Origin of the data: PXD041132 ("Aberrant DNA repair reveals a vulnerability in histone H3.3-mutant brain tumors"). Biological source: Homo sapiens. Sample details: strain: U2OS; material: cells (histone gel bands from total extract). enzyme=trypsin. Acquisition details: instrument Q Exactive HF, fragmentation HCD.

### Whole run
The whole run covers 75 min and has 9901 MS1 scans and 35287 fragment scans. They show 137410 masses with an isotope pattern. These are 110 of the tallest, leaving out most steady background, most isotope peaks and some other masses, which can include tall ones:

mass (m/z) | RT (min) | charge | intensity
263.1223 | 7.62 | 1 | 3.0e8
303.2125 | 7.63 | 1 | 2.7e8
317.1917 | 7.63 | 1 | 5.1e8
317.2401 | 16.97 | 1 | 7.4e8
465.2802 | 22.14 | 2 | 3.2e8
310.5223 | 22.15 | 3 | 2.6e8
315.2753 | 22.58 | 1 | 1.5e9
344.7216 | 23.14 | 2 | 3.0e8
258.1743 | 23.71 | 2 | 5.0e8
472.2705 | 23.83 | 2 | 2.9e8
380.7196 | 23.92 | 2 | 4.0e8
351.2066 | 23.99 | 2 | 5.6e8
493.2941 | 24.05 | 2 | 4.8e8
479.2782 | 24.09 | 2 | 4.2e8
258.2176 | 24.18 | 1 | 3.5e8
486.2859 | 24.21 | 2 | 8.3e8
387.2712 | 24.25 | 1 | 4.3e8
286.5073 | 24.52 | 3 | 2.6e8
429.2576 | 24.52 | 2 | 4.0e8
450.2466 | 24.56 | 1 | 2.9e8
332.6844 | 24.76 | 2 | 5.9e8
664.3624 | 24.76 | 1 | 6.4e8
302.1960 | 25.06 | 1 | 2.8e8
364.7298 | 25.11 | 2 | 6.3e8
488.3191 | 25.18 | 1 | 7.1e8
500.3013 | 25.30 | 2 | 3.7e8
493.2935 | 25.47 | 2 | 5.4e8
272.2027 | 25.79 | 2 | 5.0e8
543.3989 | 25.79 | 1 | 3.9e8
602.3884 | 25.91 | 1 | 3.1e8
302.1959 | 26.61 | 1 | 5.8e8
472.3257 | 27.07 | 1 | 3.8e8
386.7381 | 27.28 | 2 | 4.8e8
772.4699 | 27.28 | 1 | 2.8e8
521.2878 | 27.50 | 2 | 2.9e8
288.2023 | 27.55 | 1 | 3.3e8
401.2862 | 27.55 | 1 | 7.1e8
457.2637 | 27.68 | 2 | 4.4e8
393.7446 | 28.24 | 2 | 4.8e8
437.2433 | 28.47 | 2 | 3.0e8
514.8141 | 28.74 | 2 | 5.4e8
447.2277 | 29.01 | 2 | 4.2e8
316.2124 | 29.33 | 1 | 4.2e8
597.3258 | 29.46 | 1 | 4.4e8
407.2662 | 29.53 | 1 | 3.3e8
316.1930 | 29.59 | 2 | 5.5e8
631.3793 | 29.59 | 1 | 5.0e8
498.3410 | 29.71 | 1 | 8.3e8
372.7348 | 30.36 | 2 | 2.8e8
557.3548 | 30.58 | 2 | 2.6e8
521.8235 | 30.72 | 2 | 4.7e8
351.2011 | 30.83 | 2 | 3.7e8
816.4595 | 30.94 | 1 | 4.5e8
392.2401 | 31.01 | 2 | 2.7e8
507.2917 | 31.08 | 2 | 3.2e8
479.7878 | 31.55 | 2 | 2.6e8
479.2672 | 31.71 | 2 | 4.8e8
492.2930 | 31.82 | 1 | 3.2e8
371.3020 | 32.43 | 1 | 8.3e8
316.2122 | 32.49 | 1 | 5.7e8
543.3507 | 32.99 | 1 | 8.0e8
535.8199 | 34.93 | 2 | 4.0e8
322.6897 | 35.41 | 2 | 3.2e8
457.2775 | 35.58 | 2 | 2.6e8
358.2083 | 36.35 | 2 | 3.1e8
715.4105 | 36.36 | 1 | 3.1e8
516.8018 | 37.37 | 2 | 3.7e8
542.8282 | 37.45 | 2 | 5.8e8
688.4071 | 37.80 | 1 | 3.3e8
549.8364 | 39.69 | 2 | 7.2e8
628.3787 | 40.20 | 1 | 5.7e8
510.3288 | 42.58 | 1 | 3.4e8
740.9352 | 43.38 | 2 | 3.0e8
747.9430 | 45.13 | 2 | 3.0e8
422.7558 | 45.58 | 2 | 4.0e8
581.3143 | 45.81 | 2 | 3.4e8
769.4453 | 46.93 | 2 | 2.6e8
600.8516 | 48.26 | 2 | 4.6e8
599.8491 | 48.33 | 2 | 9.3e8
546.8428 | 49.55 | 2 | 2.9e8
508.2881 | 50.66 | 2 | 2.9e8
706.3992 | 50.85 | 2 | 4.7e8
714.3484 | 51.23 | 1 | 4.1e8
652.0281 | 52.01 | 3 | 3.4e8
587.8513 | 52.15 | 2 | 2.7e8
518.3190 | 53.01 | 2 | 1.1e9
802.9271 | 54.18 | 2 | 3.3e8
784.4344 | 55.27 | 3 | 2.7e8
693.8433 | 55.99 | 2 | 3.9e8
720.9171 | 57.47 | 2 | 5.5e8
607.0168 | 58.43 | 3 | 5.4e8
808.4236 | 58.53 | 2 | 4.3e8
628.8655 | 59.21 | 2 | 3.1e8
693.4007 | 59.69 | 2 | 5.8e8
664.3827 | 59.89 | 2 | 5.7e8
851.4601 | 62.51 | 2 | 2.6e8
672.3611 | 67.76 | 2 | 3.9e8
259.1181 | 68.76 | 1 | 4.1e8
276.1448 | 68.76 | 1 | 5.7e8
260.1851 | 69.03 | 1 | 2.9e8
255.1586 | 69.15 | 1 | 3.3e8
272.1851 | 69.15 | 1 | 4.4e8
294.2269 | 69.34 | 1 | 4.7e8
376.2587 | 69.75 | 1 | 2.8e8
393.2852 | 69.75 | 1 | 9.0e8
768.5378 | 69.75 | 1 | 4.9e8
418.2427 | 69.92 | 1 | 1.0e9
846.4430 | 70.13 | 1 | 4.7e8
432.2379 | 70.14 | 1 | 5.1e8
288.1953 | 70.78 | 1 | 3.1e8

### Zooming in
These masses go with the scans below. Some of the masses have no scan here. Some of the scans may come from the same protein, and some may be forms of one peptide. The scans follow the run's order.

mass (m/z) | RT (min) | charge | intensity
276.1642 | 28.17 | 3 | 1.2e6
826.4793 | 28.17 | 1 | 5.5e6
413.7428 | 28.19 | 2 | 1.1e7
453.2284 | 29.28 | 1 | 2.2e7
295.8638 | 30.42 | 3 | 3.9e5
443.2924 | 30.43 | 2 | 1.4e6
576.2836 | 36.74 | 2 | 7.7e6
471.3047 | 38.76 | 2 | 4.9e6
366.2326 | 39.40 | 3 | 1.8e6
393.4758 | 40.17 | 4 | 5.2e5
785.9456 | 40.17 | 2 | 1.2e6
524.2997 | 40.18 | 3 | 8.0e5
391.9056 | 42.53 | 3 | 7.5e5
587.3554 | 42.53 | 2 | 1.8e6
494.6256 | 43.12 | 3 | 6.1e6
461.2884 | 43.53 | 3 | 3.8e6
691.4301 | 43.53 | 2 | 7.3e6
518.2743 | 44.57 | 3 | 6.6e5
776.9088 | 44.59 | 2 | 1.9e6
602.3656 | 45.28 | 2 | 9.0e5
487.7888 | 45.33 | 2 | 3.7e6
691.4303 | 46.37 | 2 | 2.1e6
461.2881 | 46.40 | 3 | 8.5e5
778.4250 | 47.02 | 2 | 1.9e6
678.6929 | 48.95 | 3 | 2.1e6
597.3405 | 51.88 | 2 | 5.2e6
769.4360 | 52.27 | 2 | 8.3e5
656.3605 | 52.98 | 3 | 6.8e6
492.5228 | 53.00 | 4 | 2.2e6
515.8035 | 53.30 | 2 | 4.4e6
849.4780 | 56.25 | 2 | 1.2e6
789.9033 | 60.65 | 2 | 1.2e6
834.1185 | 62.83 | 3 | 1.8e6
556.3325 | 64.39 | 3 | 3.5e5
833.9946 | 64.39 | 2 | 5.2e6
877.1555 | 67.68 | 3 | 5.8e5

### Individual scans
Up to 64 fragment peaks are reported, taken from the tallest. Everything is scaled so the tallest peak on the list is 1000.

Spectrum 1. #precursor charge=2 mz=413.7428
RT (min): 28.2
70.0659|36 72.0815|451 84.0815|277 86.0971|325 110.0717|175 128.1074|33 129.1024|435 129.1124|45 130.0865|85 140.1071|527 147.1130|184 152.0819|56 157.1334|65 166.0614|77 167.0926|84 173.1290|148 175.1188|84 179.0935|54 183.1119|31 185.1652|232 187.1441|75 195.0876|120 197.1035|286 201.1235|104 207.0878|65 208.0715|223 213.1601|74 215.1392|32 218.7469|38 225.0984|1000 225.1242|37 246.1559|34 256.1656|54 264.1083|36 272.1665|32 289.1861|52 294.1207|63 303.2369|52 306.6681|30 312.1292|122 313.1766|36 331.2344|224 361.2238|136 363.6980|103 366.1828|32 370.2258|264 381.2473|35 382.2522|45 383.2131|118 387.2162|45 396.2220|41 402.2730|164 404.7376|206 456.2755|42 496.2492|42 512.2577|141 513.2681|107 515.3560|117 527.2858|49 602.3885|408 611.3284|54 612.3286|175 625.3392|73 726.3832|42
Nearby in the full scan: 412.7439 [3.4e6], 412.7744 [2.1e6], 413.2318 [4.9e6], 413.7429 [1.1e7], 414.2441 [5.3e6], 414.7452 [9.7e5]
Match: SHSLAK[Propionyl]K (90%)
Protein: Trifunctional enzyme subunit beta, mitochondrial (HADHB, P55084)
Assigned peaks: 147.1130: y1 +K; 331.2344: y2 +K[Propionyl]; 402.2730: y3 +A; 515.3560: y4 +L; 602.3885: y5 +S; 370.2258: y6²⁺ +H; 225.0984: b2 +SH; 312.1292: b3 +S; 496.2492: b5 +LA; 129.1024: y1-H2O; 130.0865: y1-NH3; 361.2238: y6-H2O²⁺; 207.0878: b2-H2O; 294.1207: b3-H2O; 197.1035: a2; 404.7376: p-H2O²⁺; 173.1290: internal-SL-CO; 183.1119: internal-SL-H2O; 201.1235: internal-SL; 256.1656: internal-AK[Propionyl]; 84.0815: immonium K-NH3; 86.0971: immonium L/I; 110.0717: immonium H

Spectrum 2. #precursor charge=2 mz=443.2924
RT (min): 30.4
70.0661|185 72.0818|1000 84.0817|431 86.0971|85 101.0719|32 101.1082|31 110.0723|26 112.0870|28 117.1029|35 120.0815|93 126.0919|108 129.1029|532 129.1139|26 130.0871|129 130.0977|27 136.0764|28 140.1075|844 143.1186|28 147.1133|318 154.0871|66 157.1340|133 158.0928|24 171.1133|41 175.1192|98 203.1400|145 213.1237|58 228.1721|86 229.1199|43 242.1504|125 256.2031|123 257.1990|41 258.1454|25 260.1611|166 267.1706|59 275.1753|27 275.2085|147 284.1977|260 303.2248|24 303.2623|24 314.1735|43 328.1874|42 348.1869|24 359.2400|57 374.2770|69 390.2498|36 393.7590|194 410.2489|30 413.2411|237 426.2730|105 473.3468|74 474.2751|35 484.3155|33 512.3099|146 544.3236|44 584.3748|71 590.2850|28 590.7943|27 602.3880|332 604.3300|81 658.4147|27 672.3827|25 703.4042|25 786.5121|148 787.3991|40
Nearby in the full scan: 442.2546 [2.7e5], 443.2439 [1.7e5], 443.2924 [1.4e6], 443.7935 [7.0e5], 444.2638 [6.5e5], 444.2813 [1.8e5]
Match: VK[Propionyl]EVVKK (90%)
Protein: Heat shock protein HSP 90-beta (HSP90AB1, P08238) (or a close relative)
Assigned peaks: 147.1133: y1 +K; 275.2085: y2 +K; 374.2770: y3 +V; 473.3468: y4 +V; 602.3880: y5 +E; 786.5121: y6 +K[Propionyl]; 393.7590: y6²⁺; 284.1977: b2 +VK[Propionyl]; 413.2411: b3 +E; 512.3099: b4 +V; 129.1029: y1-H2O; 130.0871: y1-NH3; 257.1990: y2-H2O; 584.3748: y5-H2O; 267.1706: b2-NH3; 256.2031: a2; 484.3155: a4; 228.1721: internal-VK; 229.1199: internal-EV; 314.1735: internal-K[Propionyl]E; 328.1874: internal-EVV; 72.0818: immonium V; 84.0817: immonium K-NH3; 101.1082: immonium K

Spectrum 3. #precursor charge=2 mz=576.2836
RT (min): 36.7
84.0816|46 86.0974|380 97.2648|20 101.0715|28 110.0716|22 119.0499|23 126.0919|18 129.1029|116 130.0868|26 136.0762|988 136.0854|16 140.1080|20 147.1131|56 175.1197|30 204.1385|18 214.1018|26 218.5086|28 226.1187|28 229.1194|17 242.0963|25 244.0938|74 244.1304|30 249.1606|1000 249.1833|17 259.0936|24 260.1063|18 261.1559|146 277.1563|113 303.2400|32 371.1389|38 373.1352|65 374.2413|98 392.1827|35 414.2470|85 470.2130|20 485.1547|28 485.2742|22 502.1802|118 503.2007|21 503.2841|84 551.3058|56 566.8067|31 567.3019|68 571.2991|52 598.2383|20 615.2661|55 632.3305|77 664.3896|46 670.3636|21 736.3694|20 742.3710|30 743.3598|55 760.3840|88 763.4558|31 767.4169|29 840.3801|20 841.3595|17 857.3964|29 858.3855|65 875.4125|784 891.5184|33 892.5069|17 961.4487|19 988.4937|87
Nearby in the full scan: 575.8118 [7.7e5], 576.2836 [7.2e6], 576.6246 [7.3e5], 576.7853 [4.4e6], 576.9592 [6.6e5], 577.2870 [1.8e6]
Match: YIDQEELNK (99%)
Protein: Heat shock protein HSP 90-beta (HSP90AB1, P08238) (or a close relative)
Assigned peaks: 147.1131: y1 +K; 261.1559: y2 +N; 374.2413: y3 +L; 503.2841: y4 +E; 632.3305: y5 +E; 760.3840: y6 +Q; 875.4125: y7 +D; 988.4937: y8 +I; 277.1563: b2 +YI; 392.1827: b3 +D; 129.1029: y1-H2O; 130.0868: y1-NH3; 244.1304: y2-NH3; 485.2742: y4-H2O; 742.3710: y6-H2O; 743.3598: y6-NH3; 857.3964: y7-H2O; 858.3855: y7-NH3; 249.1606: a2; 229.1194: internal-ID; 244.0938: internal-DQ; 259.0936: internal-EE; 373.1352: internal-DQE; 502.1802: internal-DQEE; 84.0816: immonium K-NH3; 86.0974: immonium L/I; 101.0715: immonium Q; 136.0762: immonium Y

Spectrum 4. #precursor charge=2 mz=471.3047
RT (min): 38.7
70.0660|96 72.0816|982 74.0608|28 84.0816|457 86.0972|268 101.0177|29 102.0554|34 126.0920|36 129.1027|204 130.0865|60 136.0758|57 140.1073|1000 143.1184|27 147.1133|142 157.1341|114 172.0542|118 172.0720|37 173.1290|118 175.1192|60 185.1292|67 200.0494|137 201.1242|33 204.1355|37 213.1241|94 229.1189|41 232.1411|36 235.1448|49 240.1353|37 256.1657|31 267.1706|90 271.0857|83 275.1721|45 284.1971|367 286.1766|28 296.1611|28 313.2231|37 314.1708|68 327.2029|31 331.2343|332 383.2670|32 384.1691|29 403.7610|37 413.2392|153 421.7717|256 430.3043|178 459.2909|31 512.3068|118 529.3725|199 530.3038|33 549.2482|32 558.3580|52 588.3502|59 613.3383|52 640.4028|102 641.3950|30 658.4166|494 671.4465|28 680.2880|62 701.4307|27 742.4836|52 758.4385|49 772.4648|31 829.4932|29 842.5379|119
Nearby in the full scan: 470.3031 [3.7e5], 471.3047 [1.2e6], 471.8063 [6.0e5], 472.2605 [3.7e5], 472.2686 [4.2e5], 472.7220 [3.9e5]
Against scan 2, this peptide measures about 56.02 Da heavier. Recurring here: scan 2's b2, b3, b4 and y1. Moved by the same mass: that scan's y2 to 331.2343, y3 to 430.3043, y4 to 529.3725, y5 to 658.4166, y6 to 842.5379.
Match: VK[Propionyl]EVVK[Propionyl]K (90%)
Protein: Heat shock protein HSP 90-beta (HSP90AB1, P08238) (or a close relative)
Assigned peaks: 147.1133: y1 +K; 331.2343: y2 +K[Propionyl]; 430.3043: y3 +V; 529.3725: y4 +V; 658.4166: y5 +E; 842.5379: y6 +K[Propionyl]; 421.7717: y6²⁺; 284.1971: b2 +VK[Propionyl]; 413.2392: b3 +E; 512.3068: b4 +V; 129.1027: y1-H2O; 130.0865: y1-NH3; 313.2231: y2-H2O; 640.4028: y5-H2O; 641.3950: y5-NH3; 267.1706: b2-NH3; 201.1242: internal-EV-CO; 229.1189: internal-EV; 286.1766: internal-K[Propionyl]E-CO; 296.1611: internal-K[Propionyl]E-H2O; 314.1708: internal-K[Propionyl]E; 383.2670: internal-VVK[Propionyl]; 72.0816: immonium V; 84.0816: immonium K-NH3; 102.0554: immonium E

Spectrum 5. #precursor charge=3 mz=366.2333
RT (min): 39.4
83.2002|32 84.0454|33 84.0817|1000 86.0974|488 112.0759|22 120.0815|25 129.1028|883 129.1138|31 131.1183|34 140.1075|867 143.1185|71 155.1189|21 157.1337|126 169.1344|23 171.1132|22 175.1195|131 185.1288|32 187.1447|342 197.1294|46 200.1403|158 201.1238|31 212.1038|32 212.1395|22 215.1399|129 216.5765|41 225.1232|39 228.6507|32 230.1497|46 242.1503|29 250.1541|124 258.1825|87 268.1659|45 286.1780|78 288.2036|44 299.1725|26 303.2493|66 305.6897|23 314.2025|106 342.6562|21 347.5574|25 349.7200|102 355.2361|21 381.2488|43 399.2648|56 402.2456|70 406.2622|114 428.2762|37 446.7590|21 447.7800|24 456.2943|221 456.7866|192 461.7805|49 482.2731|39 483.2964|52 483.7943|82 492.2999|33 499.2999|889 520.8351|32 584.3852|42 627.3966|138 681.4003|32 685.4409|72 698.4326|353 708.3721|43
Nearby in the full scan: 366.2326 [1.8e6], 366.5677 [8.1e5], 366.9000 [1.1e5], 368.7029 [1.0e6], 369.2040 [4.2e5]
Match: K[Propionyl]TLAKPNIR (90%)
Protein: Trifunctional enzyme subunit beta, mitochondrial (HADHB, P55084)
Assigned peaks: 175.1195: y1 +R; 288.2036: y2 +I; 402.2456: y3 +N; 499.2999: y4 +P; 250.1541: y4²⁺; 627.3966: y5 +K; 314.2025: y5²⁺; 698.4326: y6 +A; 349.7200: y6²⁺; 406.2622: y7²⁺ +L; 456.7866: y8²⁺ +T; 286.1780: b2 +K[Propionyl]T; 399.2648: b3 +L; 482.2731: y4-NH3; 305.6897: y5-NH3²⁺; 681.4003: y6-NH3; 447.7800: y8-H2O²⁺; 268.1659: b2-H2O; 381.2488: b3-H2O; 157.1337: a1; 258.1825: a2; 185.1288: internal-LA; 187.1447: internal-TL-CO; 197.1294: internal-TL-H2O; 200.1403: internal-AK; 212.1038: internal-PN; 215.1399: internal-TL; 84.0817: immonium K-NH3; 86.0974: immonium L/I; 129.1138: immonium R

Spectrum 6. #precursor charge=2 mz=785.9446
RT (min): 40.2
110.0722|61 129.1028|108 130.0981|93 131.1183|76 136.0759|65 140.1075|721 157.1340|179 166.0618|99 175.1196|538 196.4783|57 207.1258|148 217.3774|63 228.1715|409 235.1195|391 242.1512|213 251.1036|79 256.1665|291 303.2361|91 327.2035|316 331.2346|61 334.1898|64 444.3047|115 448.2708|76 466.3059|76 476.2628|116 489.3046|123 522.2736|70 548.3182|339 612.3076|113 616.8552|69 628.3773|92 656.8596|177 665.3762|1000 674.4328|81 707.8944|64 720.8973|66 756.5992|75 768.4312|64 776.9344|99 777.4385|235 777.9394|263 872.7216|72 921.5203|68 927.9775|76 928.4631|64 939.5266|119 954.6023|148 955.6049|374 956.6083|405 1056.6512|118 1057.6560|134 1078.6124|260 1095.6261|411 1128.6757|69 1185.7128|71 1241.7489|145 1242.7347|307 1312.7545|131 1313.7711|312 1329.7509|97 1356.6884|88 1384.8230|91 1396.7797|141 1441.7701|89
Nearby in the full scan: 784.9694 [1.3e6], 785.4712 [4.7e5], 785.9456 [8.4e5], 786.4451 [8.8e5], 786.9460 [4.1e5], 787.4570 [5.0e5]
Match: LQPHPQLSPEIRR (90%)
Protein: Bystin (BYSL, Q13895)
Assigned peaks: 175.1196: y1 +R; 444.3047: y3 +IR; 1095.6261: y9; 548.3182: y9²⁺; 616.8552: y10²⁺ +H; 1329.7509: y11 +P; 665.3762: y11²⁺; 242.1512: b2 +LQ; 476.2628: b4 +PH; 1396.7797: b12; 1078.6124: y9-NH3; 656.8596: y11-NH3²⁺; 720.8973: y12-NH3²⁺; 448.2708: a4; 776.9344: p-H2O²⁺; 777.4385: p-NH3²⁺; 110.0722: immonium H; 777.9394: p-NH3²⁺ 13C

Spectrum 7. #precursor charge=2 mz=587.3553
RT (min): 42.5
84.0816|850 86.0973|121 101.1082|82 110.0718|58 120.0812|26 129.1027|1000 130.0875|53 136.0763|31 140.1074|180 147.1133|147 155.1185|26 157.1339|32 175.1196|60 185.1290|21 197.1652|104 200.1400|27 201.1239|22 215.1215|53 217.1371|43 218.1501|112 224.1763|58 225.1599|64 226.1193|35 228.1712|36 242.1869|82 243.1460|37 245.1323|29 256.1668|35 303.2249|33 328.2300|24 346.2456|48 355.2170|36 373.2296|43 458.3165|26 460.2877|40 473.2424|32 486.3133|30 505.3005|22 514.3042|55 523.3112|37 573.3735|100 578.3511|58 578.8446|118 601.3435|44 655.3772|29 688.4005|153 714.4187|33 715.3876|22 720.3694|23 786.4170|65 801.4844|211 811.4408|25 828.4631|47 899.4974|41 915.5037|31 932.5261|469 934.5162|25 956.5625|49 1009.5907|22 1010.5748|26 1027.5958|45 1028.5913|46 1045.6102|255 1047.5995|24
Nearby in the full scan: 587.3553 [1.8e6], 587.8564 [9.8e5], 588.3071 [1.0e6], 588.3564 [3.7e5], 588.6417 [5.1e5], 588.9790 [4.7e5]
Match: KLMLDLNKAK (99%)
Protein: Trifunctional enzyme subunit beta, mitochondrial (HADHB, P55084)
Assigned peaks: 147.1133: y1 +K; 218.1501: y2 +A; 346.2456: y3 +K; 460.2877: y4 +N; 573.3735: y5 +L; 688.4005: y6 +D; 801.4844: y7 +L; 932.5261: y8 +M; 1045.6102: y9 +L; 523.3112: y9²⁺; 242.1869: b2 +KL; 373.2296: b3 +M; 486.3133: b4 +L; 601.3435: b5 +D; 714.4187: b6 +L; 828.4631: b7 +N; 956.5625: b8 +K; 1027.5958: b9 +A; 514.3042: b9²⁺; 129.1027: y1-H2O; 130.0875: y1-NH3; 200.1400: y2-H2O; 201.1239: y2-NH3; 915.5037: y8-NH3; 1028.5913: y9-NH3; 224.1763: b2-H2O; 225.1599: b2-NH3; 355.2170: b3-H2O; 811.4408: b7-NH3; 1009.5907: b9-H2O; 1010.5748: b9-NH3; 505.3005: b9-H2O²⁺; 101.1082: a1; 458.3165: a4; 578.3511: p-H2O²⁺; 578.8446: p-NH3²⁺; 217.1371: internal-LM-CO; 243.1460: internal-NK; 245.1323: internal-LM; 473.2424: internal-LMLD; 84.0816: immonium K-NH3; 86.0973: immonium L/I

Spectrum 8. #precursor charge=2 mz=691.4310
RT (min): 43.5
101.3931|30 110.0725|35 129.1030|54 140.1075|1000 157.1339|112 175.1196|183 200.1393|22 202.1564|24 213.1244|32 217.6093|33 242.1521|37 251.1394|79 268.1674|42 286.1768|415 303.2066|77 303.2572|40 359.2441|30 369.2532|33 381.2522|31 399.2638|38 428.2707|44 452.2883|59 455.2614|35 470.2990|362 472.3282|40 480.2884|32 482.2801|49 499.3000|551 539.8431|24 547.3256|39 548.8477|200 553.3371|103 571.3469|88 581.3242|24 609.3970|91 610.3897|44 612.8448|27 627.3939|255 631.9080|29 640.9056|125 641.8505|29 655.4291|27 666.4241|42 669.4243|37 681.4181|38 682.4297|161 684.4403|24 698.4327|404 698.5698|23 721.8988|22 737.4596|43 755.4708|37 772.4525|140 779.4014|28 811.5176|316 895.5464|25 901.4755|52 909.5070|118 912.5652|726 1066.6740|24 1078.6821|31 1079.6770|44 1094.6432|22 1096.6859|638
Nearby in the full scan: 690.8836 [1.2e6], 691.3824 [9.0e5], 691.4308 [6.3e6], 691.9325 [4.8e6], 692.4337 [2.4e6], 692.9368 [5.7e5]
Relative to scan 5, the neutral mass is about 285.17 Da heavier. Shared peaks include that scan's y1, y4, y5 and y6. Moved by the same mass, divided by the ion's charge: that scan's b2 to 571.3469 (b4 here), y7²⁺ to 548.8477 (y9²⁺ here).
Match: TK[Propionyl]K[Propionyl]TLAKPNIR (90%)
Protein: Trifunctional enzyme subunit beta, mitochondrial (HADHB, P55084)
Assigned peaks: 175.1196: y1 +R; 499.3000: y4 +PNI; 627.3939: y5 +K; 698.4327: y6 +A; 811.5176: y7 +L; 912.5652: y8 +T; 1096.6859: y9 +K[Propionyl]; 548.8477: y9²⁺; 640.9056: y10²⁺ +K[Propionyl]; 286.1768: b2 +TK[Propionyl]; 470.2990: b3 +K[Propionyl]; 571.3469: b4 +T; 755.4708: b6 +LA; 895.5464: y8-NH3; 1078.6821: y9-H2O; 539.8431: y9-H2O²⁺; 631.9080: y10-H2O²⁺; 268.1674: b2-H2O; 452.2883: b3-H2O; 553.3371: b4-H2O; 666.4241: b5-H2O; 737.4596: b6-H2O; 682.4297: p-H2O²⁺; 200.1393: internal-AK; 369.2532: internal-K[Propionyl]K[Propionyl]; 381.2522: internal-K[Propionyl]TL-H2O; 399.2638: internal-K[Propionyl]TL

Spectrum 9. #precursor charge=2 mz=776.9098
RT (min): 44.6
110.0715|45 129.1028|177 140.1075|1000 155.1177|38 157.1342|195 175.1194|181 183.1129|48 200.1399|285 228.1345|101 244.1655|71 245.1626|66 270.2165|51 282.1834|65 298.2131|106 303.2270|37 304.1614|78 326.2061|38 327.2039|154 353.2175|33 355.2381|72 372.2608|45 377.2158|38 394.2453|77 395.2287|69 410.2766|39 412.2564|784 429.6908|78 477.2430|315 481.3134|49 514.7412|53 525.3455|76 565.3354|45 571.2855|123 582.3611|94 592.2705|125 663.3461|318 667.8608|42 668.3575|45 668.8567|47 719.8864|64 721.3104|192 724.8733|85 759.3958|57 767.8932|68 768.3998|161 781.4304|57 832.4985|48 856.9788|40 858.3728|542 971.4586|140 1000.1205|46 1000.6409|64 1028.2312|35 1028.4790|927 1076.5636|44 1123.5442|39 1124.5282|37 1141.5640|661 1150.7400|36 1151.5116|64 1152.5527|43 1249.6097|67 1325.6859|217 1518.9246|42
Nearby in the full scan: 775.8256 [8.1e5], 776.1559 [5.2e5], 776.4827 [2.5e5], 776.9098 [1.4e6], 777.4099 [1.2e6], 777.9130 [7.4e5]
Match: NLK[Propionyl]LGIHEDSTNR (90%)
Protein: Heat shock protein HSP 90-beta (HSP90AB1, P08238)
Assigned peaks: 175.1194: y1 +R; 477.2430: y4 +STN; 592.2705: y5 +D; 721.3104: y6 +E; 858.3728: y7 +H; 429.6908: y7²⁺; 971.4586: y8 +I; 1028.4790: y9 +G; 514.7412: y9²⁺; 1141.5640: y10 +L; 571.2855: y10²⁺; 1325.6859: y11 +K[Propionyl]; 663.3461: y11²⁺; 719.8864: y12²⁺ +L; 228.1345: b2 +NL; 412.2564: b3 +K[Propionyl]; 525.3455: b4 +L; 582.3611: b5 +G; 832.4985: b7 +IH; 1123.5442: y10-H2O; 1124.5282: y10-NH3; 394.2453: b3-H2O; 395.2287: b3-NH3; 565.3354: b5-NH3; 200.1399: a2; 768.3998: p-NH3²⁺; 270.2165: internal-LK[Propionyl]-CO; 298.2131: internal-LK[Propionyl]; 355.2381: internal-K[Propionyl]LG; 110.0715: immonium H

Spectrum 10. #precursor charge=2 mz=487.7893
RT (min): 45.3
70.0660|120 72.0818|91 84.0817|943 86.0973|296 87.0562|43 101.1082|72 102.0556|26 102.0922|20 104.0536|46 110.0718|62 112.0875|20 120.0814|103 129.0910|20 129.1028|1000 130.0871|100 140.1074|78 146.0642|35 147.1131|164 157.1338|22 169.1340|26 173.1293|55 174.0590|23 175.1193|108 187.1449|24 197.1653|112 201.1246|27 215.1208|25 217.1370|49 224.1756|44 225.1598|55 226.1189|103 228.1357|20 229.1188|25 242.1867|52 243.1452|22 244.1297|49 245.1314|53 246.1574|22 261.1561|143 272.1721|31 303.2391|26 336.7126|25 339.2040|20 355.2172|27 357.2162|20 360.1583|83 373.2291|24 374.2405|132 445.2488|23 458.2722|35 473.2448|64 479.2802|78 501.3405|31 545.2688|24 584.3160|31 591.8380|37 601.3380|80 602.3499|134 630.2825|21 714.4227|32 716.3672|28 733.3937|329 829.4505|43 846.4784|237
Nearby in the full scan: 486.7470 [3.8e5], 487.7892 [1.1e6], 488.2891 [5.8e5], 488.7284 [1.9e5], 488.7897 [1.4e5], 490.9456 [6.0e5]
Against scan 7, the neutral mass is about 199.13 Da lighter. Recurring here: scan 7's b2, b3, b5, b6 and y1. Shifted by that mass: scan 7's y4 to 261.1561 (y2 here), y5 to 374.2405 (y3 here), y7 to 602.3499 (y5 here), y8 to 733.3937 (y6 here), y9 to 846.4784 (y7 here).
Match: KLMLDLNK (99%)
Protein: Trifunctional enzyme subunit beta, mitochondrial (HADHB, P55084)
Assigned peaks: 147.1131: y1 +K; 261.1561: y2 +N; 374.2405: y3 +L; 602.3499: y5 +LD; 733.3937: y6 +M; 846.4784: y7 +L; 242.1867: b2 +KL; 373.2291: b3 +M; 601.3380: b5 +LD; 714.4227: b6 +L; 129.1028: y1-H2O; 130.0871: y1-NH3; 243.1452: y2-H2O; 244.1297: y2-NH3; 357.2162: y3-NH3; 716.3672: y6-NH3; 829.4505: y7-NH3; 224.1756: b2-H2O; 225.1598: b2-NH3; 355.2172: b3-H2O; 584.3160: b5-NH3; 101.1082: a1; 479.2802: p-NH3²⁺; 360.1583: internal-MLD; 473.2448: internal-LMLD; 84.0817: immonium K-NH3; 86.0973: immonium L/I; 87.0562: immonium N; 104.0536: immonium M

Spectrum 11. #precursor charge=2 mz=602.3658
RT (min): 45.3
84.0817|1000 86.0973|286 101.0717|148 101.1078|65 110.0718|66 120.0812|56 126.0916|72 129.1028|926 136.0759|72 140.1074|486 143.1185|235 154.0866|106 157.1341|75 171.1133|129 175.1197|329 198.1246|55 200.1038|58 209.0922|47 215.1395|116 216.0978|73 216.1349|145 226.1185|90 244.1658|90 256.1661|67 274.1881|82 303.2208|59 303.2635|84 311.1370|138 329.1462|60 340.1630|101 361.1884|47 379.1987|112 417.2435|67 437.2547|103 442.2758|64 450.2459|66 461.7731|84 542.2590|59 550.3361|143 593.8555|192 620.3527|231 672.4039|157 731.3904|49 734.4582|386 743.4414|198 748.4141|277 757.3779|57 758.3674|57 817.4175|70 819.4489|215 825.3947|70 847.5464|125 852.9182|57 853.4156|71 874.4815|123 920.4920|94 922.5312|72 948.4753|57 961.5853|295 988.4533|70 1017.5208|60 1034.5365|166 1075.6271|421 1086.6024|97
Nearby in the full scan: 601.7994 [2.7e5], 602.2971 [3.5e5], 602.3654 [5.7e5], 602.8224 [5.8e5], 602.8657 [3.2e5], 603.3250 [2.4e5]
Match: KNNIK[Propionyl]LYVR (90%)
Protein: Heat shock protein HSP 90-beta (HSP90AB1, P08238) (or a close relative)
Assigned peaks: 175.1197: y1 +R; 274.1881: y2 +V; 437.2547: y3 +Y; 550.3361: y4 +L; 734.4582: y5 +K[Propionyl]; 847.5464: y6 +I; 961.5853: y7 +N; 1075.6271: y8 +N; 226.1185: b2-NH3; 340.1630: b3-NH3; 101.1078: a1; 593.8555: p-NH3²⁺; 84.0817: immonium K-NH3; 86.0973: immonium L/I; 136.0759: immonium Y

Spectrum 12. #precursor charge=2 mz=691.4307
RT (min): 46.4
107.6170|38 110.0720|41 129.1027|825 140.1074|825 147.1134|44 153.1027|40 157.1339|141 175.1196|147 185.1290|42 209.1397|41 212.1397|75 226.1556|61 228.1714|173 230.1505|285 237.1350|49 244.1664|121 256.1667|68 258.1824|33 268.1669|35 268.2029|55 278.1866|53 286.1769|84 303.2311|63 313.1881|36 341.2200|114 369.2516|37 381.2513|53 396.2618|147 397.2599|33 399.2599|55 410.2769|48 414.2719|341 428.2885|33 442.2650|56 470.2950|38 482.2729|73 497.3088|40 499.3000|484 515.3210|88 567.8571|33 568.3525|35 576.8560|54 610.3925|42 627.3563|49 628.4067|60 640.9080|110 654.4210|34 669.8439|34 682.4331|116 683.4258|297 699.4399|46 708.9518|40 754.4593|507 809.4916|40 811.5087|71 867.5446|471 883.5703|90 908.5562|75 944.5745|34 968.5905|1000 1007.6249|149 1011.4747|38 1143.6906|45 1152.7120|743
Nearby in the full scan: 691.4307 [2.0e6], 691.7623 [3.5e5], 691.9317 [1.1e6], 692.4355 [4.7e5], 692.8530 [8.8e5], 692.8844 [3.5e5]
The same precursor as scan 8, but 3 min later. A modification may sit on another residue here, which would move the fragments between the two sites. The peaks in common include that scan's y1, y4 and y10²⁺.
Match: TKK[Propionyl]TLAK[Propionyl]PNIR (90%)
Protein: Trifunctional enzyme subunit beta, mitochondrial (HADHB, P55084)
Assigned peaks: 175.1196: y1 +R; 499.3000: y4 +PNI; 683.4258: y5 +K[Propionyl]; 754.4593: y6 +A; 867.5446: y7 +L; 968.5905: y8 +T; 1152.7120: y9 +K[Propionyl]; 576.8560: y9²⁺; 640.9080: y10²⁺ +K; 230.1505: b2 +TK; 414.2719: b3 +K[Propionyl]; 515.3210: b4 +T; 628.4067: b5 +L; 699.4399: b6 +A; 883.5703: b7 +K[Propionyl]; 482.2729: y4-NH3; 567.8571: y9-H2O²⁺; 568.3525: y9-NH3²⁺; 212.1397: b2-H2O; 396.2618: b3-H2O; 497.3088: b4-H2O; 610.3925: b5-H2O; 341.2200: b6-H2O²⁺; 682.4331: p-H2O²⁺; 157.1339: internal-LA-CO; 185.1290: internal-LA; 228.1714: internal-AK[Propionyl]-CO; 256.1667: internal-AK[Propionyl]; 258.1824: internal-K[Propionyl]T-CO; 268.1669: internal-K[Propionyl]T-H2O; 286.1769: internal-K[Propionyl]T; 369.2516: internal-LAK[Propionyl]; 381.2513: internal-K[Propionyl]TL-H2O; 399.2599: internal-K[Propionyl]TL; 470.2950: internal-K[Propionyl]TLA

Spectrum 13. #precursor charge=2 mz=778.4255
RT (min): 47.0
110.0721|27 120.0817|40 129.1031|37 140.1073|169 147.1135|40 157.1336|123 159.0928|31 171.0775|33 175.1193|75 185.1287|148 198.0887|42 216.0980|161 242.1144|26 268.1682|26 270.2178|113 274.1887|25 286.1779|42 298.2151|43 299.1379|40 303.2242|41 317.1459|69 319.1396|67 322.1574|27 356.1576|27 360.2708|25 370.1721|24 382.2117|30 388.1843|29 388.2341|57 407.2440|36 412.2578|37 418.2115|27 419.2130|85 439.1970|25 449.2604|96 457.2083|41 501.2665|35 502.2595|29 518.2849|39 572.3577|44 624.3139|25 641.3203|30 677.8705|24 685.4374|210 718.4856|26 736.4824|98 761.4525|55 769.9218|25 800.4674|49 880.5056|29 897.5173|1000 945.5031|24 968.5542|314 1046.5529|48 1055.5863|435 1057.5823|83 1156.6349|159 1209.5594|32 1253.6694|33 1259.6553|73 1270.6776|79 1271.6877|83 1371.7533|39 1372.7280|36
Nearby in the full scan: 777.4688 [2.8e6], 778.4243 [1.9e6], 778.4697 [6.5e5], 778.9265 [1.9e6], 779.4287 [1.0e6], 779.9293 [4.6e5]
Match: LATNTSAPDLK[Propionyl]NVR (90%)
Protein: Microtubule-associated protein 4 (MAP4, P27816)
Assigned peaks: 175.1193: y1 +R; 274.1887: y2 +V; 388.2341: y3 +N; 572.3577: y4 +K[Propionyl]; 685.4374: y5 +L; 800.4674: y6 +D; 897.5173: y7 +P; 449.2604: y7²⁺; 968.5542: y8 +A; 1055.5863: y9 +S; 1156.6349: y10 +T; 1270.6776: y11 +N; 185.1287: b2 +LA; 286.1779: b3 +T; 501.2665: b5 +NT; 268.1682: b3-H2O; 382.2117: b4-H2O; 641.3203: b7-H2O; 157.1336: a2; 198.0887: internal-TN-H2O; 216.0980: internal-TN; 270.2178: internal-LK[Propionyl]-CO; 298.2151: internal-LK[Propionyl]; 299.1379: internal-TNT-H2O; 317.1459: internal-TNT; 388.1843: internal-ATNT; 412.2578: internal-LK[Propionyl]N; 1271.6877: y11 13C

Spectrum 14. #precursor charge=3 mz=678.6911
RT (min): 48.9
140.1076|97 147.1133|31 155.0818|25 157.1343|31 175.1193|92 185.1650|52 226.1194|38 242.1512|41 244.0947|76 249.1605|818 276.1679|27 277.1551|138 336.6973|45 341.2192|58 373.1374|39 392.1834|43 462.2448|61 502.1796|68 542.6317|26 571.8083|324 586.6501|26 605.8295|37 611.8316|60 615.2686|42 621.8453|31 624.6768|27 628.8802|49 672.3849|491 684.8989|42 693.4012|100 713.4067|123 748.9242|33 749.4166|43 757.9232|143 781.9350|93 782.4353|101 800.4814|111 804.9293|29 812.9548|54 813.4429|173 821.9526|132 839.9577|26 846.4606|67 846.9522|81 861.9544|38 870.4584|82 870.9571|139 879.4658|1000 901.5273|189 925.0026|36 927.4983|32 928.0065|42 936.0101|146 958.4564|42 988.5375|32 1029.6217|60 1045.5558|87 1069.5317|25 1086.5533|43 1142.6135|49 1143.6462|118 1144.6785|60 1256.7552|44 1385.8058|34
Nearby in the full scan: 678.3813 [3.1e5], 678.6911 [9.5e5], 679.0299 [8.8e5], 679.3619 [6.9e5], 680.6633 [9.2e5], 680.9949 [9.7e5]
Against scan 3, this peptide measures about 882.50 Da heavier. Recurring here: scan 3's b2 and b3. Moved by the same mass: scan 3's y1 to 1029.6217 (y8 here), y3 to 1256.7552 (y10 here), y4 to 1385.8058 (y11 here).
Match: YIDQEELNKTKPIWTR (99%)
Protein: Heat shock protein HSP 90-beta (HSP90AB1, P08238) (or a close relative)
Assigned peaks: 175.1193: y1 +R; 276.1679: y2 +T; 462.2448: y3 +W; 672.3849: y5 +PI; 336.6973: y5²⁺; 800.4814: y6 +K; 901.5273: y7 +T; 1029.6217: y8 +K; 1256.7552: y10 +LN; 628.8802: y10²⁺; 1385.8058: y11 +E; 693.4012: y11²⁺; 757.9232: y12²⁺ +E; 821.9526: y13²⁺ +Q; 879.4658: y14²⁺ +D; 586.6501: y14³⁺; 936.0101: y15²⁺ +I; 277.1551: b2 +YI; 392.1834: b3 +D; 748.9242: y12-H2O²⁺; 749.4166: y12-NH3²⁺; 812.9548: y13-H2O²⁺; 813.4429: y13-NH3²⁺; 870.4584: y14-H2O²⁺; 927.4983: y15-NH3²⁺; 870.9571: b14-H2O²⁺; 249.1605: a2; 244.0947: internal-DQ; 373.1374: internal-DQE; 502.1796: internal-DQEE; 928.0065: y15-NH3²⁺ 13C

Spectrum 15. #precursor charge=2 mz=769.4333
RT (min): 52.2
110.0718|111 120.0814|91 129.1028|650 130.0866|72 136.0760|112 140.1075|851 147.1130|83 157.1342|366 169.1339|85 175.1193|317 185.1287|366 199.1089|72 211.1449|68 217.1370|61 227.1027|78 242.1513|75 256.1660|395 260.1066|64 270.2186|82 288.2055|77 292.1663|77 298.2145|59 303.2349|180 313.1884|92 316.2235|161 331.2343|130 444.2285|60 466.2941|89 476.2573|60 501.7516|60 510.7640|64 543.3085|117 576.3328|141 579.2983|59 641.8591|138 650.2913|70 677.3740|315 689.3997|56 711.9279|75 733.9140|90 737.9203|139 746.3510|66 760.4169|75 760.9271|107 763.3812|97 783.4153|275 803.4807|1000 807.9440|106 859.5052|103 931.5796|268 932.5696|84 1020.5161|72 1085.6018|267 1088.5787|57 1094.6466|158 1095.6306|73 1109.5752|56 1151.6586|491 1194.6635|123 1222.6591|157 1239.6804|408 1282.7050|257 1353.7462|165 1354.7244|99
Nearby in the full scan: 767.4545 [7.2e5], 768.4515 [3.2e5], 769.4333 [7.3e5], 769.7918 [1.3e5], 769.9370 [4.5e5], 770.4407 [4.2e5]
Match: ALAMGYKPK[Propionyl]AYLR (80%); other (20%)
Protein: Trifunctional enzyme subunit beta, mitochondrial (HADHB, P55084), if the peptide is right
Assigned peaks: 175.1193: y1 +R; 288.2055: y2 +L; 803.4807: y6; 931.5796: y7 +K; 466.2941: y7²⁺; 1094.6466: y8 +Y; 1151.6586: y9 +G; 576.3328: y9²⁺; 1282.7050: y10 +M; 641.8591: y10²⁺; 1353.7462: y11 +A; 677.3740: y11²⁺; 733.9140: y12²⁺ +L; 185.1287: b2 +AL; 256.1660: b3 +A; 444.2285: b5 +MG; 689.3997: y5-NH3; 157.1342: a2; 760.4169: p-H2O²⁺; 760.9271: p-NH3²⁺; 260.1066: internal-AMG; 292.1663: internal-YK; 136.0760: immonium Y

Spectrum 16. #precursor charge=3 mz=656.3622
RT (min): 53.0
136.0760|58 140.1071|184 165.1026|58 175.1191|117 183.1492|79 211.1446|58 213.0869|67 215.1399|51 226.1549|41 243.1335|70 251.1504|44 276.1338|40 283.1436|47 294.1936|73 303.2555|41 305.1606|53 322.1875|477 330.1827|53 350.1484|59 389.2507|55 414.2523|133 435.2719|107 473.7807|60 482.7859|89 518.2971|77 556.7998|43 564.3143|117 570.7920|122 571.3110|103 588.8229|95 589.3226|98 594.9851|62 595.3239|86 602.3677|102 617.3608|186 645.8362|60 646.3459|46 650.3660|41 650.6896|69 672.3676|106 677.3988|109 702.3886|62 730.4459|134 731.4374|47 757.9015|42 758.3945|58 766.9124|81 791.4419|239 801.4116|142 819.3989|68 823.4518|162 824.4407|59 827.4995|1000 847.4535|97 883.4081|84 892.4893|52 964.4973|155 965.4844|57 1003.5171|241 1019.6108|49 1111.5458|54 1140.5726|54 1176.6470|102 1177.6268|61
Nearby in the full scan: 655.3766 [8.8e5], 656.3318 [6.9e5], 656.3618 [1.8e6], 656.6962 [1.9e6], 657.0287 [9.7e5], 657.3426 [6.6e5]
Match: K[Propionyl]HLEINPDHPIVETLR (90%)
Protein: Heat shock protein HSP 90-beta (HSP90AB1, P08238)
Assigned peaks: 175.1191: y1 +R; 389.2507: y3 +TL; 518.2971: y4 +E; 617.3608: y5 +V; 730.4459: y6 +I; 827.4995: y7 +P; 414.2523: y7²⁺; 482.7859: y8²⁺ +H; 1176.6470: y10 +PD; 588.8229: y10²⁺; 645.8362: y11²⁺ +N; 702.3886: y12²⁺ +I; 766.9124: y13²⁺ +E; 823.4518: y14²⁺ +L; 594.9851: y15³⁺ +H; 322.1875: b2 +K[Propionyl]H; 435.2719: b3 +L; 564.3143: b4 +E; 677.3988: b5 +I; 791.4419: b6 +N; 1003.5171: b8 +PD; 1140.5726: b9 +H; 570.7920: b9²⁺; 473.7807: y8-H2O²⁺; 757.9015: y13-H2O²⁺; 758.3945: y13-NH3²⁺; 305.1606: b2-NH3; 294.1936: a2; 650.3660: p-H2O³⁺; 650.6896: p-NH3³⁺; 183.1492: internal-PI-CO; 211.1446: internal-PI; 213.0869: internal-PD; 215.1399: internal-TL; 243.1335: internal-LE; 251.1504: internal-HL; 350.1484: internal-PDH; 589.3226: y10²⁺ 13C; 595.3239: y15³⁺ 13C

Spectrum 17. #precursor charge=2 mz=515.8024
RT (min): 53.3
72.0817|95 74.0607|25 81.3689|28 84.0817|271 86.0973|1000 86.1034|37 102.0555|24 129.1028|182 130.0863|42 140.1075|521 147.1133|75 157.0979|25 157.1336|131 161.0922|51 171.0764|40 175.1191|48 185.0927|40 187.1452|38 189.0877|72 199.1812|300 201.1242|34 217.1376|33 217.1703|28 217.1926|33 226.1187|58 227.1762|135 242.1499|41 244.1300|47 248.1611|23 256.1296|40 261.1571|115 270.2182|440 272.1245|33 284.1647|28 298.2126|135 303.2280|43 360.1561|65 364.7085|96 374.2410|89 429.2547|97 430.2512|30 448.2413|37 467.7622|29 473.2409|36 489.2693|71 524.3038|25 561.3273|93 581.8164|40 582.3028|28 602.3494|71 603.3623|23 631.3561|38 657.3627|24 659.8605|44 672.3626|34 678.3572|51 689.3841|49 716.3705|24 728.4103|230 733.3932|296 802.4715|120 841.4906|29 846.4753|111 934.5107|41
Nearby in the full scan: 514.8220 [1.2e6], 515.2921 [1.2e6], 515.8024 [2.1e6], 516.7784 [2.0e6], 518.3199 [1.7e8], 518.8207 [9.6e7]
Relative to scan 10, the neutral mass is about 56.03 Da heavier. Shared peaks include scan 10's y1, y2, y3, y5, y6 and y7. Shifted by that mass: scan 10's b2 to 298.2126, b3 to 429.2547, b5 to 657.3627.
Match: K[Propionyl]LMLDLNK (90%)
Protein: Trifunctional enzyme subunit beta, mitochondrial (HADHB, P55084)
Assigned peaks: 147.1133: y1 +K; 261.1571: y2 +N; 374.2410: y3 +L; 489.2693: y4 +D; 602.3494: y5 +L; 733.3932: y6 +M; 846.4753: y7 +L; 298.2126: b2 +K[Propionyl]L; 429.2547: b3 +M; 657.3627: b5 +LD; 129.1028: y1-H2O; 130.0863: y1-NH3; 244.1300: y2-NH3; 716.3705: y6-NH3; 157.1336: a1; 270.2182: a2; 473.2409: internal-LMLD; 84.0817: immonium K-NH3; 86.0973: immonium L/I

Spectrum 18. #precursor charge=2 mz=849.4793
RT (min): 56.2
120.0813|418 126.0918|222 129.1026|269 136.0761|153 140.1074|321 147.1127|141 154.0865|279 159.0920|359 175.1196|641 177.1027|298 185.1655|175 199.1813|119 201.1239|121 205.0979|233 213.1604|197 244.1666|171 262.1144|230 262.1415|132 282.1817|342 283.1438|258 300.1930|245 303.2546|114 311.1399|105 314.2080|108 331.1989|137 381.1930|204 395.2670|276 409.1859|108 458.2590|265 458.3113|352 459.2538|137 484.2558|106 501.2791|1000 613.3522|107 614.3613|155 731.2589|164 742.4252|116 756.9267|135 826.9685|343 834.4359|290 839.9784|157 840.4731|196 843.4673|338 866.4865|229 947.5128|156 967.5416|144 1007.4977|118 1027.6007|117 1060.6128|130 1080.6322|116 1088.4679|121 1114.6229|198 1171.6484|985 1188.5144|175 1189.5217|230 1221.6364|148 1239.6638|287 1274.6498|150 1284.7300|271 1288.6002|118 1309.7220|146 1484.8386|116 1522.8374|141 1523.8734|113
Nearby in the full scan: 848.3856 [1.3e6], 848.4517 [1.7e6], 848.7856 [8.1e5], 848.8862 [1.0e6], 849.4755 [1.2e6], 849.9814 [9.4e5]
Match: PK[Propionyl]DQLLLGPTYATPK (40%); other (60%)
Protein: Trifunctional enzyme subunit beta, mitochondrial (HADHB, P55084), if the peptide is right
Assigned peaks: 147.1127: y1 +K; 244.1666: y2 +P; 834.4359: y8; 947.5128: y9 +L; 1060.6128: y10 +L; 282.1817: b2 +PK[Propionyl]; 129.1026: y1-H2O; 1284.7300: y12-NH3; 501.2791: b9-NH3²⁺; 840.4731: p-H2O²⁺; 136.0761: immonium Y

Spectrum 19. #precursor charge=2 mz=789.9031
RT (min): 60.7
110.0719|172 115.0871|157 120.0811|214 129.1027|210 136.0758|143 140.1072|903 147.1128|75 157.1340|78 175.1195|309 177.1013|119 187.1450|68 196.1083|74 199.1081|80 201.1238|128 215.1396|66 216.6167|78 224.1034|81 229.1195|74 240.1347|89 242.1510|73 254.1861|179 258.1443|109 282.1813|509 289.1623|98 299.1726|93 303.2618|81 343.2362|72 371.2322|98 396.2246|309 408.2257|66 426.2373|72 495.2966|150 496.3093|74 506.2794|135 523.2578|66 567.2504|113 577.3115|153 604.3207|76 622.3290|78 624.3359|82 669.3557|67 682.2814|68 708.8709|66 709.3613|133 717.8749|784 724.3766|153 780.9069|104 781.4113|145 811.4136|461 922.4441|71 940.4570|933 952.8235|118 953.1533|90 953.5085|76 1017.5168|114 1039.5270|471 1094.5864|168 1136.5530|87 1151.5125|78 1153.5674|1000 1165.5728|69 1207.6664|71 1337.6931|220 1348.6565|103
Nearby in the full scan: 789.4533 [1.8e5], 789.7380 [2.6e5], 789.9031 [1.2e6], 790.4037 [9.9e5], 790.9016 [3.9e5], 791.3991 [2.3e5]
Match: GSPK[Propionyl]NVESFASMLR (90%)
Protein: Small ribosomal subunit protein bS1m (MRPS28, Q9Y2Q9)
Assigned peaks: 175.1195: y1 +R; 506.2794: y4 +SML; 577.3115: y5 +A; 724.3766: y6 +F; 811.4136: y7 +S; 940.4570: y8 +E; 1039.5270: y9 +V; 1153.5674: y10 +N; 1337.6931: y11 +K[Propionyl]; 669.3557: y11²⁺; 717.8749: y12²⁺ +P; 426.2373: b4; 922.4441: y8-H2O; 1136.5530: y10-NH3; 708.8709: y12-H2O²⁺; 709.3613: y12-NH3²⁺; 224.1034: b3-H2O; 408.2257: b4-H2O; 523.2578: b5-NH3; 201.1238: internal-VE-CO; 229.1195: internal-VE; 254.1861: internal-PK[Propionyl]-CO; 282.1813: internal-PK[Propionyl]; 299.1726: internal-K[Propionyl]N; 396.2246: internal-PK[Propionyl]N; 495.2966: internal-PK[Propionyl]NV; 624.3359: internal-PK[Propionyl]NVE; 120.0811: immonium F

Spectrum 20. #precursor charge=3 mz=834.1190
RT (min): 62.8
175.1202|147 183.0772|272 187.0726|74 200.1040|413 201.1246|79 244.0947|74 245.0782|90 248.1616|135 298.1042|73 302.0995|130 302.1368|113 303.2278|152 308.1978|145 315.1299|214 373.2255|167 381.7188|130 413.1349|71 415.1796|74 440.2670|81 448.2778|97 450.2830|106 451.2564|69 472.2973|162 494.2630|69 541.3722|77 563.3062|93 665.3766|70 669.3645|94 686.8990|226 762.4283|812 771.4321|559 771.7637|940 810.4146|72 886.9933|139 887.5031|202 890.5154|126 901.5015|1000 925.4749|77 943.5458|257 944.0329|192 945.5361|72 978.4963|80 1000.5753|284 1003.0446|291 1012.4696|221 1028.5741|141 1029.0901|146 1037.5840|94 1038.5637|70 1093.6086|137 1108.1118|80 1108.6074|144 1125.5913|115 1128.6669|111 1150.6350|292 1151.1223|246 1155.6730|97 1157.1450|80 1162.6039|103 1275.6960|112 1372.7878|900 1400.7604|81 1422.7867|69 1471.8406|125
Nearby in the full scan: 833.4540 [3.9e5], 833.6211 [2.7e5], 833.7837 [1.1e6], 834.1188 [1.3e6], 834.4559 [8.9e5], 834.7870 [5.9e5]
Match: AQDEGLLSDVVPFKVPGK[Propionyl]DTVTK as its M+1 isotope (90%)
Protein: Trifunctional enzyme subunit beta, mitochondrial (HADHB, P55084)
Assigned peaks: 248.1616: y2 +TK; 448.2778: y4 +TV; 563.3062: y5 +D; 901.5015: y8 +PGK[Propionyl]; 451.2564: y8²⁺; 1000.5753: y9 +V; 1128.6669: y10 +K; 1372.7878: y12 +PF; 686.8990: y12²⁺; 1471.8406: y13 +V; 886.9933: y16²⁺ +SDV; 943.5458: y17²⁺ +L; 1150.6350: y21²⁺; 200.1040: b2 +AQ; 315.1299: b3 +D; 183.0772: b2-NH3; 298.1042: b3-NH3; 302.0995: internal-DEG; 302.1368: internal-SDV; 373.2255: internal-PFK; 472.2973: internal-VPFK; 887.5031: y16²⁺ 13C

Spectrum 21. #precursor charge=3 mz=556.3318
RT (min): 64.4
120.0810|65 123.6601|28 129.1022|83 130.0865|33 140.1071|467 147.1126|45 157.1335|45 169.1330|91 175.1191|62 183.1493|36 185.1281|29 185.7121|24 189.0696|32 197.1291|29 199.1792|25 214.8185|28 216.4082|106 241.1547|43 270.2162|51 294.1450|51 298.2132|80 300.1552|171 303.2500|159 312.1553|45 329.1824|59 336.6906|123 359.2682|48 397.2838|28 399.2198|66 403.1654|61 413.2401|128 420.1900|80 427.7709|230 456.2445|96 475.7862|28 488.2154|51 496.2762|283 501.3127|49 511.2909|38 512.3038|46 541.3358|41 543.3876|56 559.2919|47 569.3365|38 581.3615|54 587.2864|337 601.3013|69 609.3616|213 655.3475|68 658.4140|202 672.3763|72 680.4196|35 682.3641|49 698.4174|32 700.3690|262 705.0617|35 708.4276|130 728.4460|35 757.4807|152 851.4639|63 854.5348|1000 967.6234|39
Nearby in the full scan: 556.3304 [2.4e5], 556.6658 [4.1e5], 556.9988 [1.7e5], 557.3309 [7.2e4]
Match: MGVDK[Propionyl]IIPVDK[Propionyl]LVK (90%)
Protein: Microtubule-associated protein RP/EB family member 1 (MAPRE1, Q15691)
Assigned peaks: 147.1126: y1 +K; 359.2682: y3 +LV; 543.3876: y4 +K[Propionyl]; 658.4140: y5 +D; 757.4807: y6 +V; 854.5348: y7 +P; 427.7709: y7²⁺; 967.6234: y8 +I; 189.0696: b2 +MG; 403.1654: b4 +VD; 587.2864: b5 +K[Propionyl]; 294.1450: b5²⁺; 700.3690: b6 +I; 129.1022: y1-H2O; 130.0865: y1-NH3; 682.3641: b6-H2O; 559.2919: a5; 672.3763: a6; 169.1330: internal-PV-CO; 197.1291: internal-PV; 270.2162: internal-K[Propionyl]I-CO; 298.2132: internal-K[Propionyl]I; 300.1552: internal-DK[Propionyl]; 312.1553: internal-PVD; 397.2838: internal-K[Propionyl]LV; 413.2401: internal-DK[Propionyl]I; 456.2445: internal-GVDK[Propionyl]; 496.2762: internal-PVDK[Propionyl]; 609.3616: internal-PVDK[Propionyl]L; 708.4276: internal-PVDK[Propionyl]LV

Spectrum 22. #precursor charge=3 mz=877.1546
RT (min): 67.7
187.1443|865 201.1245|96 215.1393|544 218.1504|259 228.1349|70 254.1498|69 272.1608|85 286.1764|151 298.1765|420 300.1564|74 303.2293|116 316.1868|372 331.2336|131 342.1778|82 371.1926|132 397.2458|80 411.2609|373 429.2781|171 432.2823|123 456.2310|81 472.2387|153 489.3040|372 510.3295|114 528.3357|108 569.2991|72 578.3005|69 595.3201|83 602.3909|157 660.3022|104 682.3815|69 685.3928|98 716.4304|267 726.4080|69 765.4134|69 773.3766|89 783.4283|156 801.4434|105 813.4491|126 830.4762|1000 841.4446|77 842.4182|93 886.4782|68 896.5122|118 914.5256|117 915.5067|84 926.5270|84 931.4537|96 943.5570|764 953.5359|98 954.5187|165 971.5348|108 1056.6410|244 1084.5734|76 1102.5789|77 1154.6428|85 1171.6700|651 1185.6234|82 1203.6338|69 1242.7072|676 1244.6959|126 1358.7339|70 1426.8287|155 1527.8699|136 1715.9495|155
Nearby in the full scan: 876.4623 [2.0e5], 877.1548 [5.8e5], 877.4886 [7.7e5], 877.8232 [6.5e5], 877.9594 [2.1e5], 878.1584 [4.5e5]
Match: TLTIVDTGIGMTK[Propionyl]ADLINNLGTIAK (45%); TLTLVDTGIGMTK[Propionyl]ADLINNLGTIAK (45%)
I/L variants: identical fragment masses.
Protein: Heat shock protein HSP 90-beta (HSP90AB1, P08238) (or a close relative)
Assigned peaks, assuming the first: 218.1504: y2 +AK; 331.2336: y3 +I; 432.2823: y4 +T; 489.3040: y5 +G; 602.3909: y6 +L; 716.4304: y7 +N; 830.4762: y8 +N; 943.5570: y9 +I; 1056.6410: y10 +L; 1171.6700: y11 +D; 1242.7072: y12 +A; 1426.8287: y13 +K[Propionyl]; 1527.8699: y14 +T; 1715.9495: y16 +GM; 215.1393: b2 +TL; 316.1868: b3 +T; 429.2781: b4 +I; 528.3357: b5 +V; 801.4434: b8 +DTG; 914.5256: b9 +I; 971.5348: b10 +G; 1102.5789: b11 +M; 1203.6338: b12 +T; 201.1245: y2-NH3; 813.4491: y8-NH3; 926.5270: y9-NH3; 1154.6428: y11-NH3; 298.1765: b3-H2O; 411.2609: b4-H2O; 510.3295: b5-H2O; 726.4080: b7-H2O; 783.4283: b8-H2O; 896.5122: b9-H2O; 953.5359: b10-H2O; 1084.5734: b11-H2O; 1185.6234: b12-H2O; 187.1443: a2; 228.1349: internal-IN; 254.1498: internal-TGI-H2O; 272.1608: internal-TGI; 286.1764: internal-TK[Propionyl]; 300.1564: internal-ADL; 342.1778: internal-INN; 371.1926: internal-K[Propionyl]AD; 472.2387: internal-TK[Propionyl]AD

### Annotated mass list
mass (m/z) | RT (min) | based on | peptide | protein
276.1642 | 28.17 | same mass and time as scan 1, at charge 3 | SHSLAK[Propionyl]K | HADHB
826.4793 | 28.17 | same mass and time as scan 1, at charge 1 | SHSLAK[Propionyl]K | HADHB
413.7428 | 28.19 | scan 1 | SHSLAK[Propionyl]K | HADHB
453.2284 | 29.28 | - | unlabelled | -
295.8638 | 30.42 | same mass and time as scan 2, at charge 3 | VK[Propionyl]EVVKK | HSP90AB1 (or a close relative)
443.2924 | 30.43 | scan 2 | VK[Propionyl]EVVKK | HSP90AB1 (or a close relative)
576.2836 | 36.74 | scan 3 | YIDQEELNK | HSP90AB1 (or a close relative)
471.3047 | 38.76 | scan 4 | VK[Propionyl]EVVK[Propionyl]K | HSP90AB1 (or a close relative)
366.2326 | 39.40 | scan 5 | K[Propionyl]TLAKPNIR | HADHB
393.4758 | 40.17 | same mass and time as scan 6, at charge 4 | LQPHPQLSPEIRR | BYSL
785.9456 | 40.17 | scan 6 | LQPHPQLSPEIRR | BYSL
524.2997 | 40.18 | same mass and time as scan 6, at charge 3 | LQPHPQLSPEIRR | BYSL
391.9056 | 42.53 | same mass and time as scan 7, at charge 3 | KLMLDLNKAK | HADHB
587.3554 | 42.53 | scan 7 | KLMLDLNKAK | HADHB
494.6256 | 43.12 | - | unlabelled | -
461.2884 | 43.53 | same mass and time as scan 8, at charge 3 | TK[Propionyl]K[Propionyl]TLAKPNIR | HADHB
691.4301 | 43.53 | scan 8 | TK[Propionyl]K[Propionyl]TLAKPNIR | HADHB
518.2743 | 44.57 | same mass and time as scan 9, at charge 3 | NLK[Propionyl]LGIHEDSTNR | HSP90AB1
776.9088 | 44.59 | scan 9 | NLK[Propionyl]LGIHEDSTNR | HSP90AB1
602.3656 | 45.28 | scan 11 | KNNIK[Propionyl]LYVR | HSP90AB1 (or a close relative)
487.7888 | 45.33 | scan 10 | KLMLDLNK | HADHB
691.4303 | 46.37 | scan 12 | TKK[Propionyl]TLAK[Propionyl]PNIR | HADHB
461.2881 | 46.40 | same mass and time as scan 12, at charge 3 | TKK[Propionyl]TLAK[Propionyl]PNIR | HADHB
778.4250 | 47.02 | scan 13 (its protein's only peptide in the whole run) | LATNTSAPDLK[Propionyl]NVR | MAP4 (rests on one peptide)
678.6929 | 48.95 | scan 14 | YIDQEELNKTKPIWTR | HSP90AB1 (or a close relative)
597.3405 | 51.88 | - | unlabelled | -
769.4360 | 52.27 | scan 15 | ALAMGYKPK[Propionyl]AYLR (uncertain) | HADHB, if the peptide is right
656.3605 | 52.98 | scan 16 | K[Propionyl]HLEINPDHPIVETLR | HSP90AB1
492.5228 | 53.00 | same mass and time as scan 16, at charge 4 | K[Propionyl]HLEINPDHPIVETLR | HSP90AB1
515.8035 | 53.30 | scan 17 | K[Propionyl]LMLDLNK | HADHB
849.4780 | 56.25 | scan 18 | PK[Propionyl]DQLLLGPTYATPK (only a guess) | HADHB, if the peptide is right
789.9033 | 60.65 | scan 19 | GSPK[Propionyl]NVESFASMLR | MRPS28
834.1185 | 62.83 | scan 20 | AQDEGLLSDVVPFKVPGK[Propionyl]DTVTK as its M+1 isotope | HADHB
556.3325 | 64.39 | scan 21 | MGVDK[Propionyl]IIPVDK[Propionyl]LVK | MAPRE1
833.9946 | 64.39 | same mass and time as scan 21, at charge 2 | MGVDK[Propionyl]IIPVDK[Propionyl]LVK | MAPRE1
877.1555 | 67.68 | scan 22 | TLTIVDTGIGMTK[Propionyl]ADLINNLGTIAK (I or L uncertain) | HSP90AB1 (or a close relative)

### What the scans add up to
- Scans 1, 5, 7, 8, 10, 12, 17 and 20: 6 peptides of Trifunctional enzyme subunit beta, mitochondrial (HADHB, P55084). These scans cover residues 42-52, 181-190 and 248-277 of its 474 residues. Scans 15 and 18 may belong here too.
- Scans 2, 3, 4, 9, 11, 14, 16 and 22: 7 peptides of Heat shock protein HSP 90-beta (HSP90AB1, P08238). These scans cover residues 83-107, 198-204, 276-291, 350-358, 436-448 and 624-639 of its 724 residues. 5 of the peptides could also come from a close relative.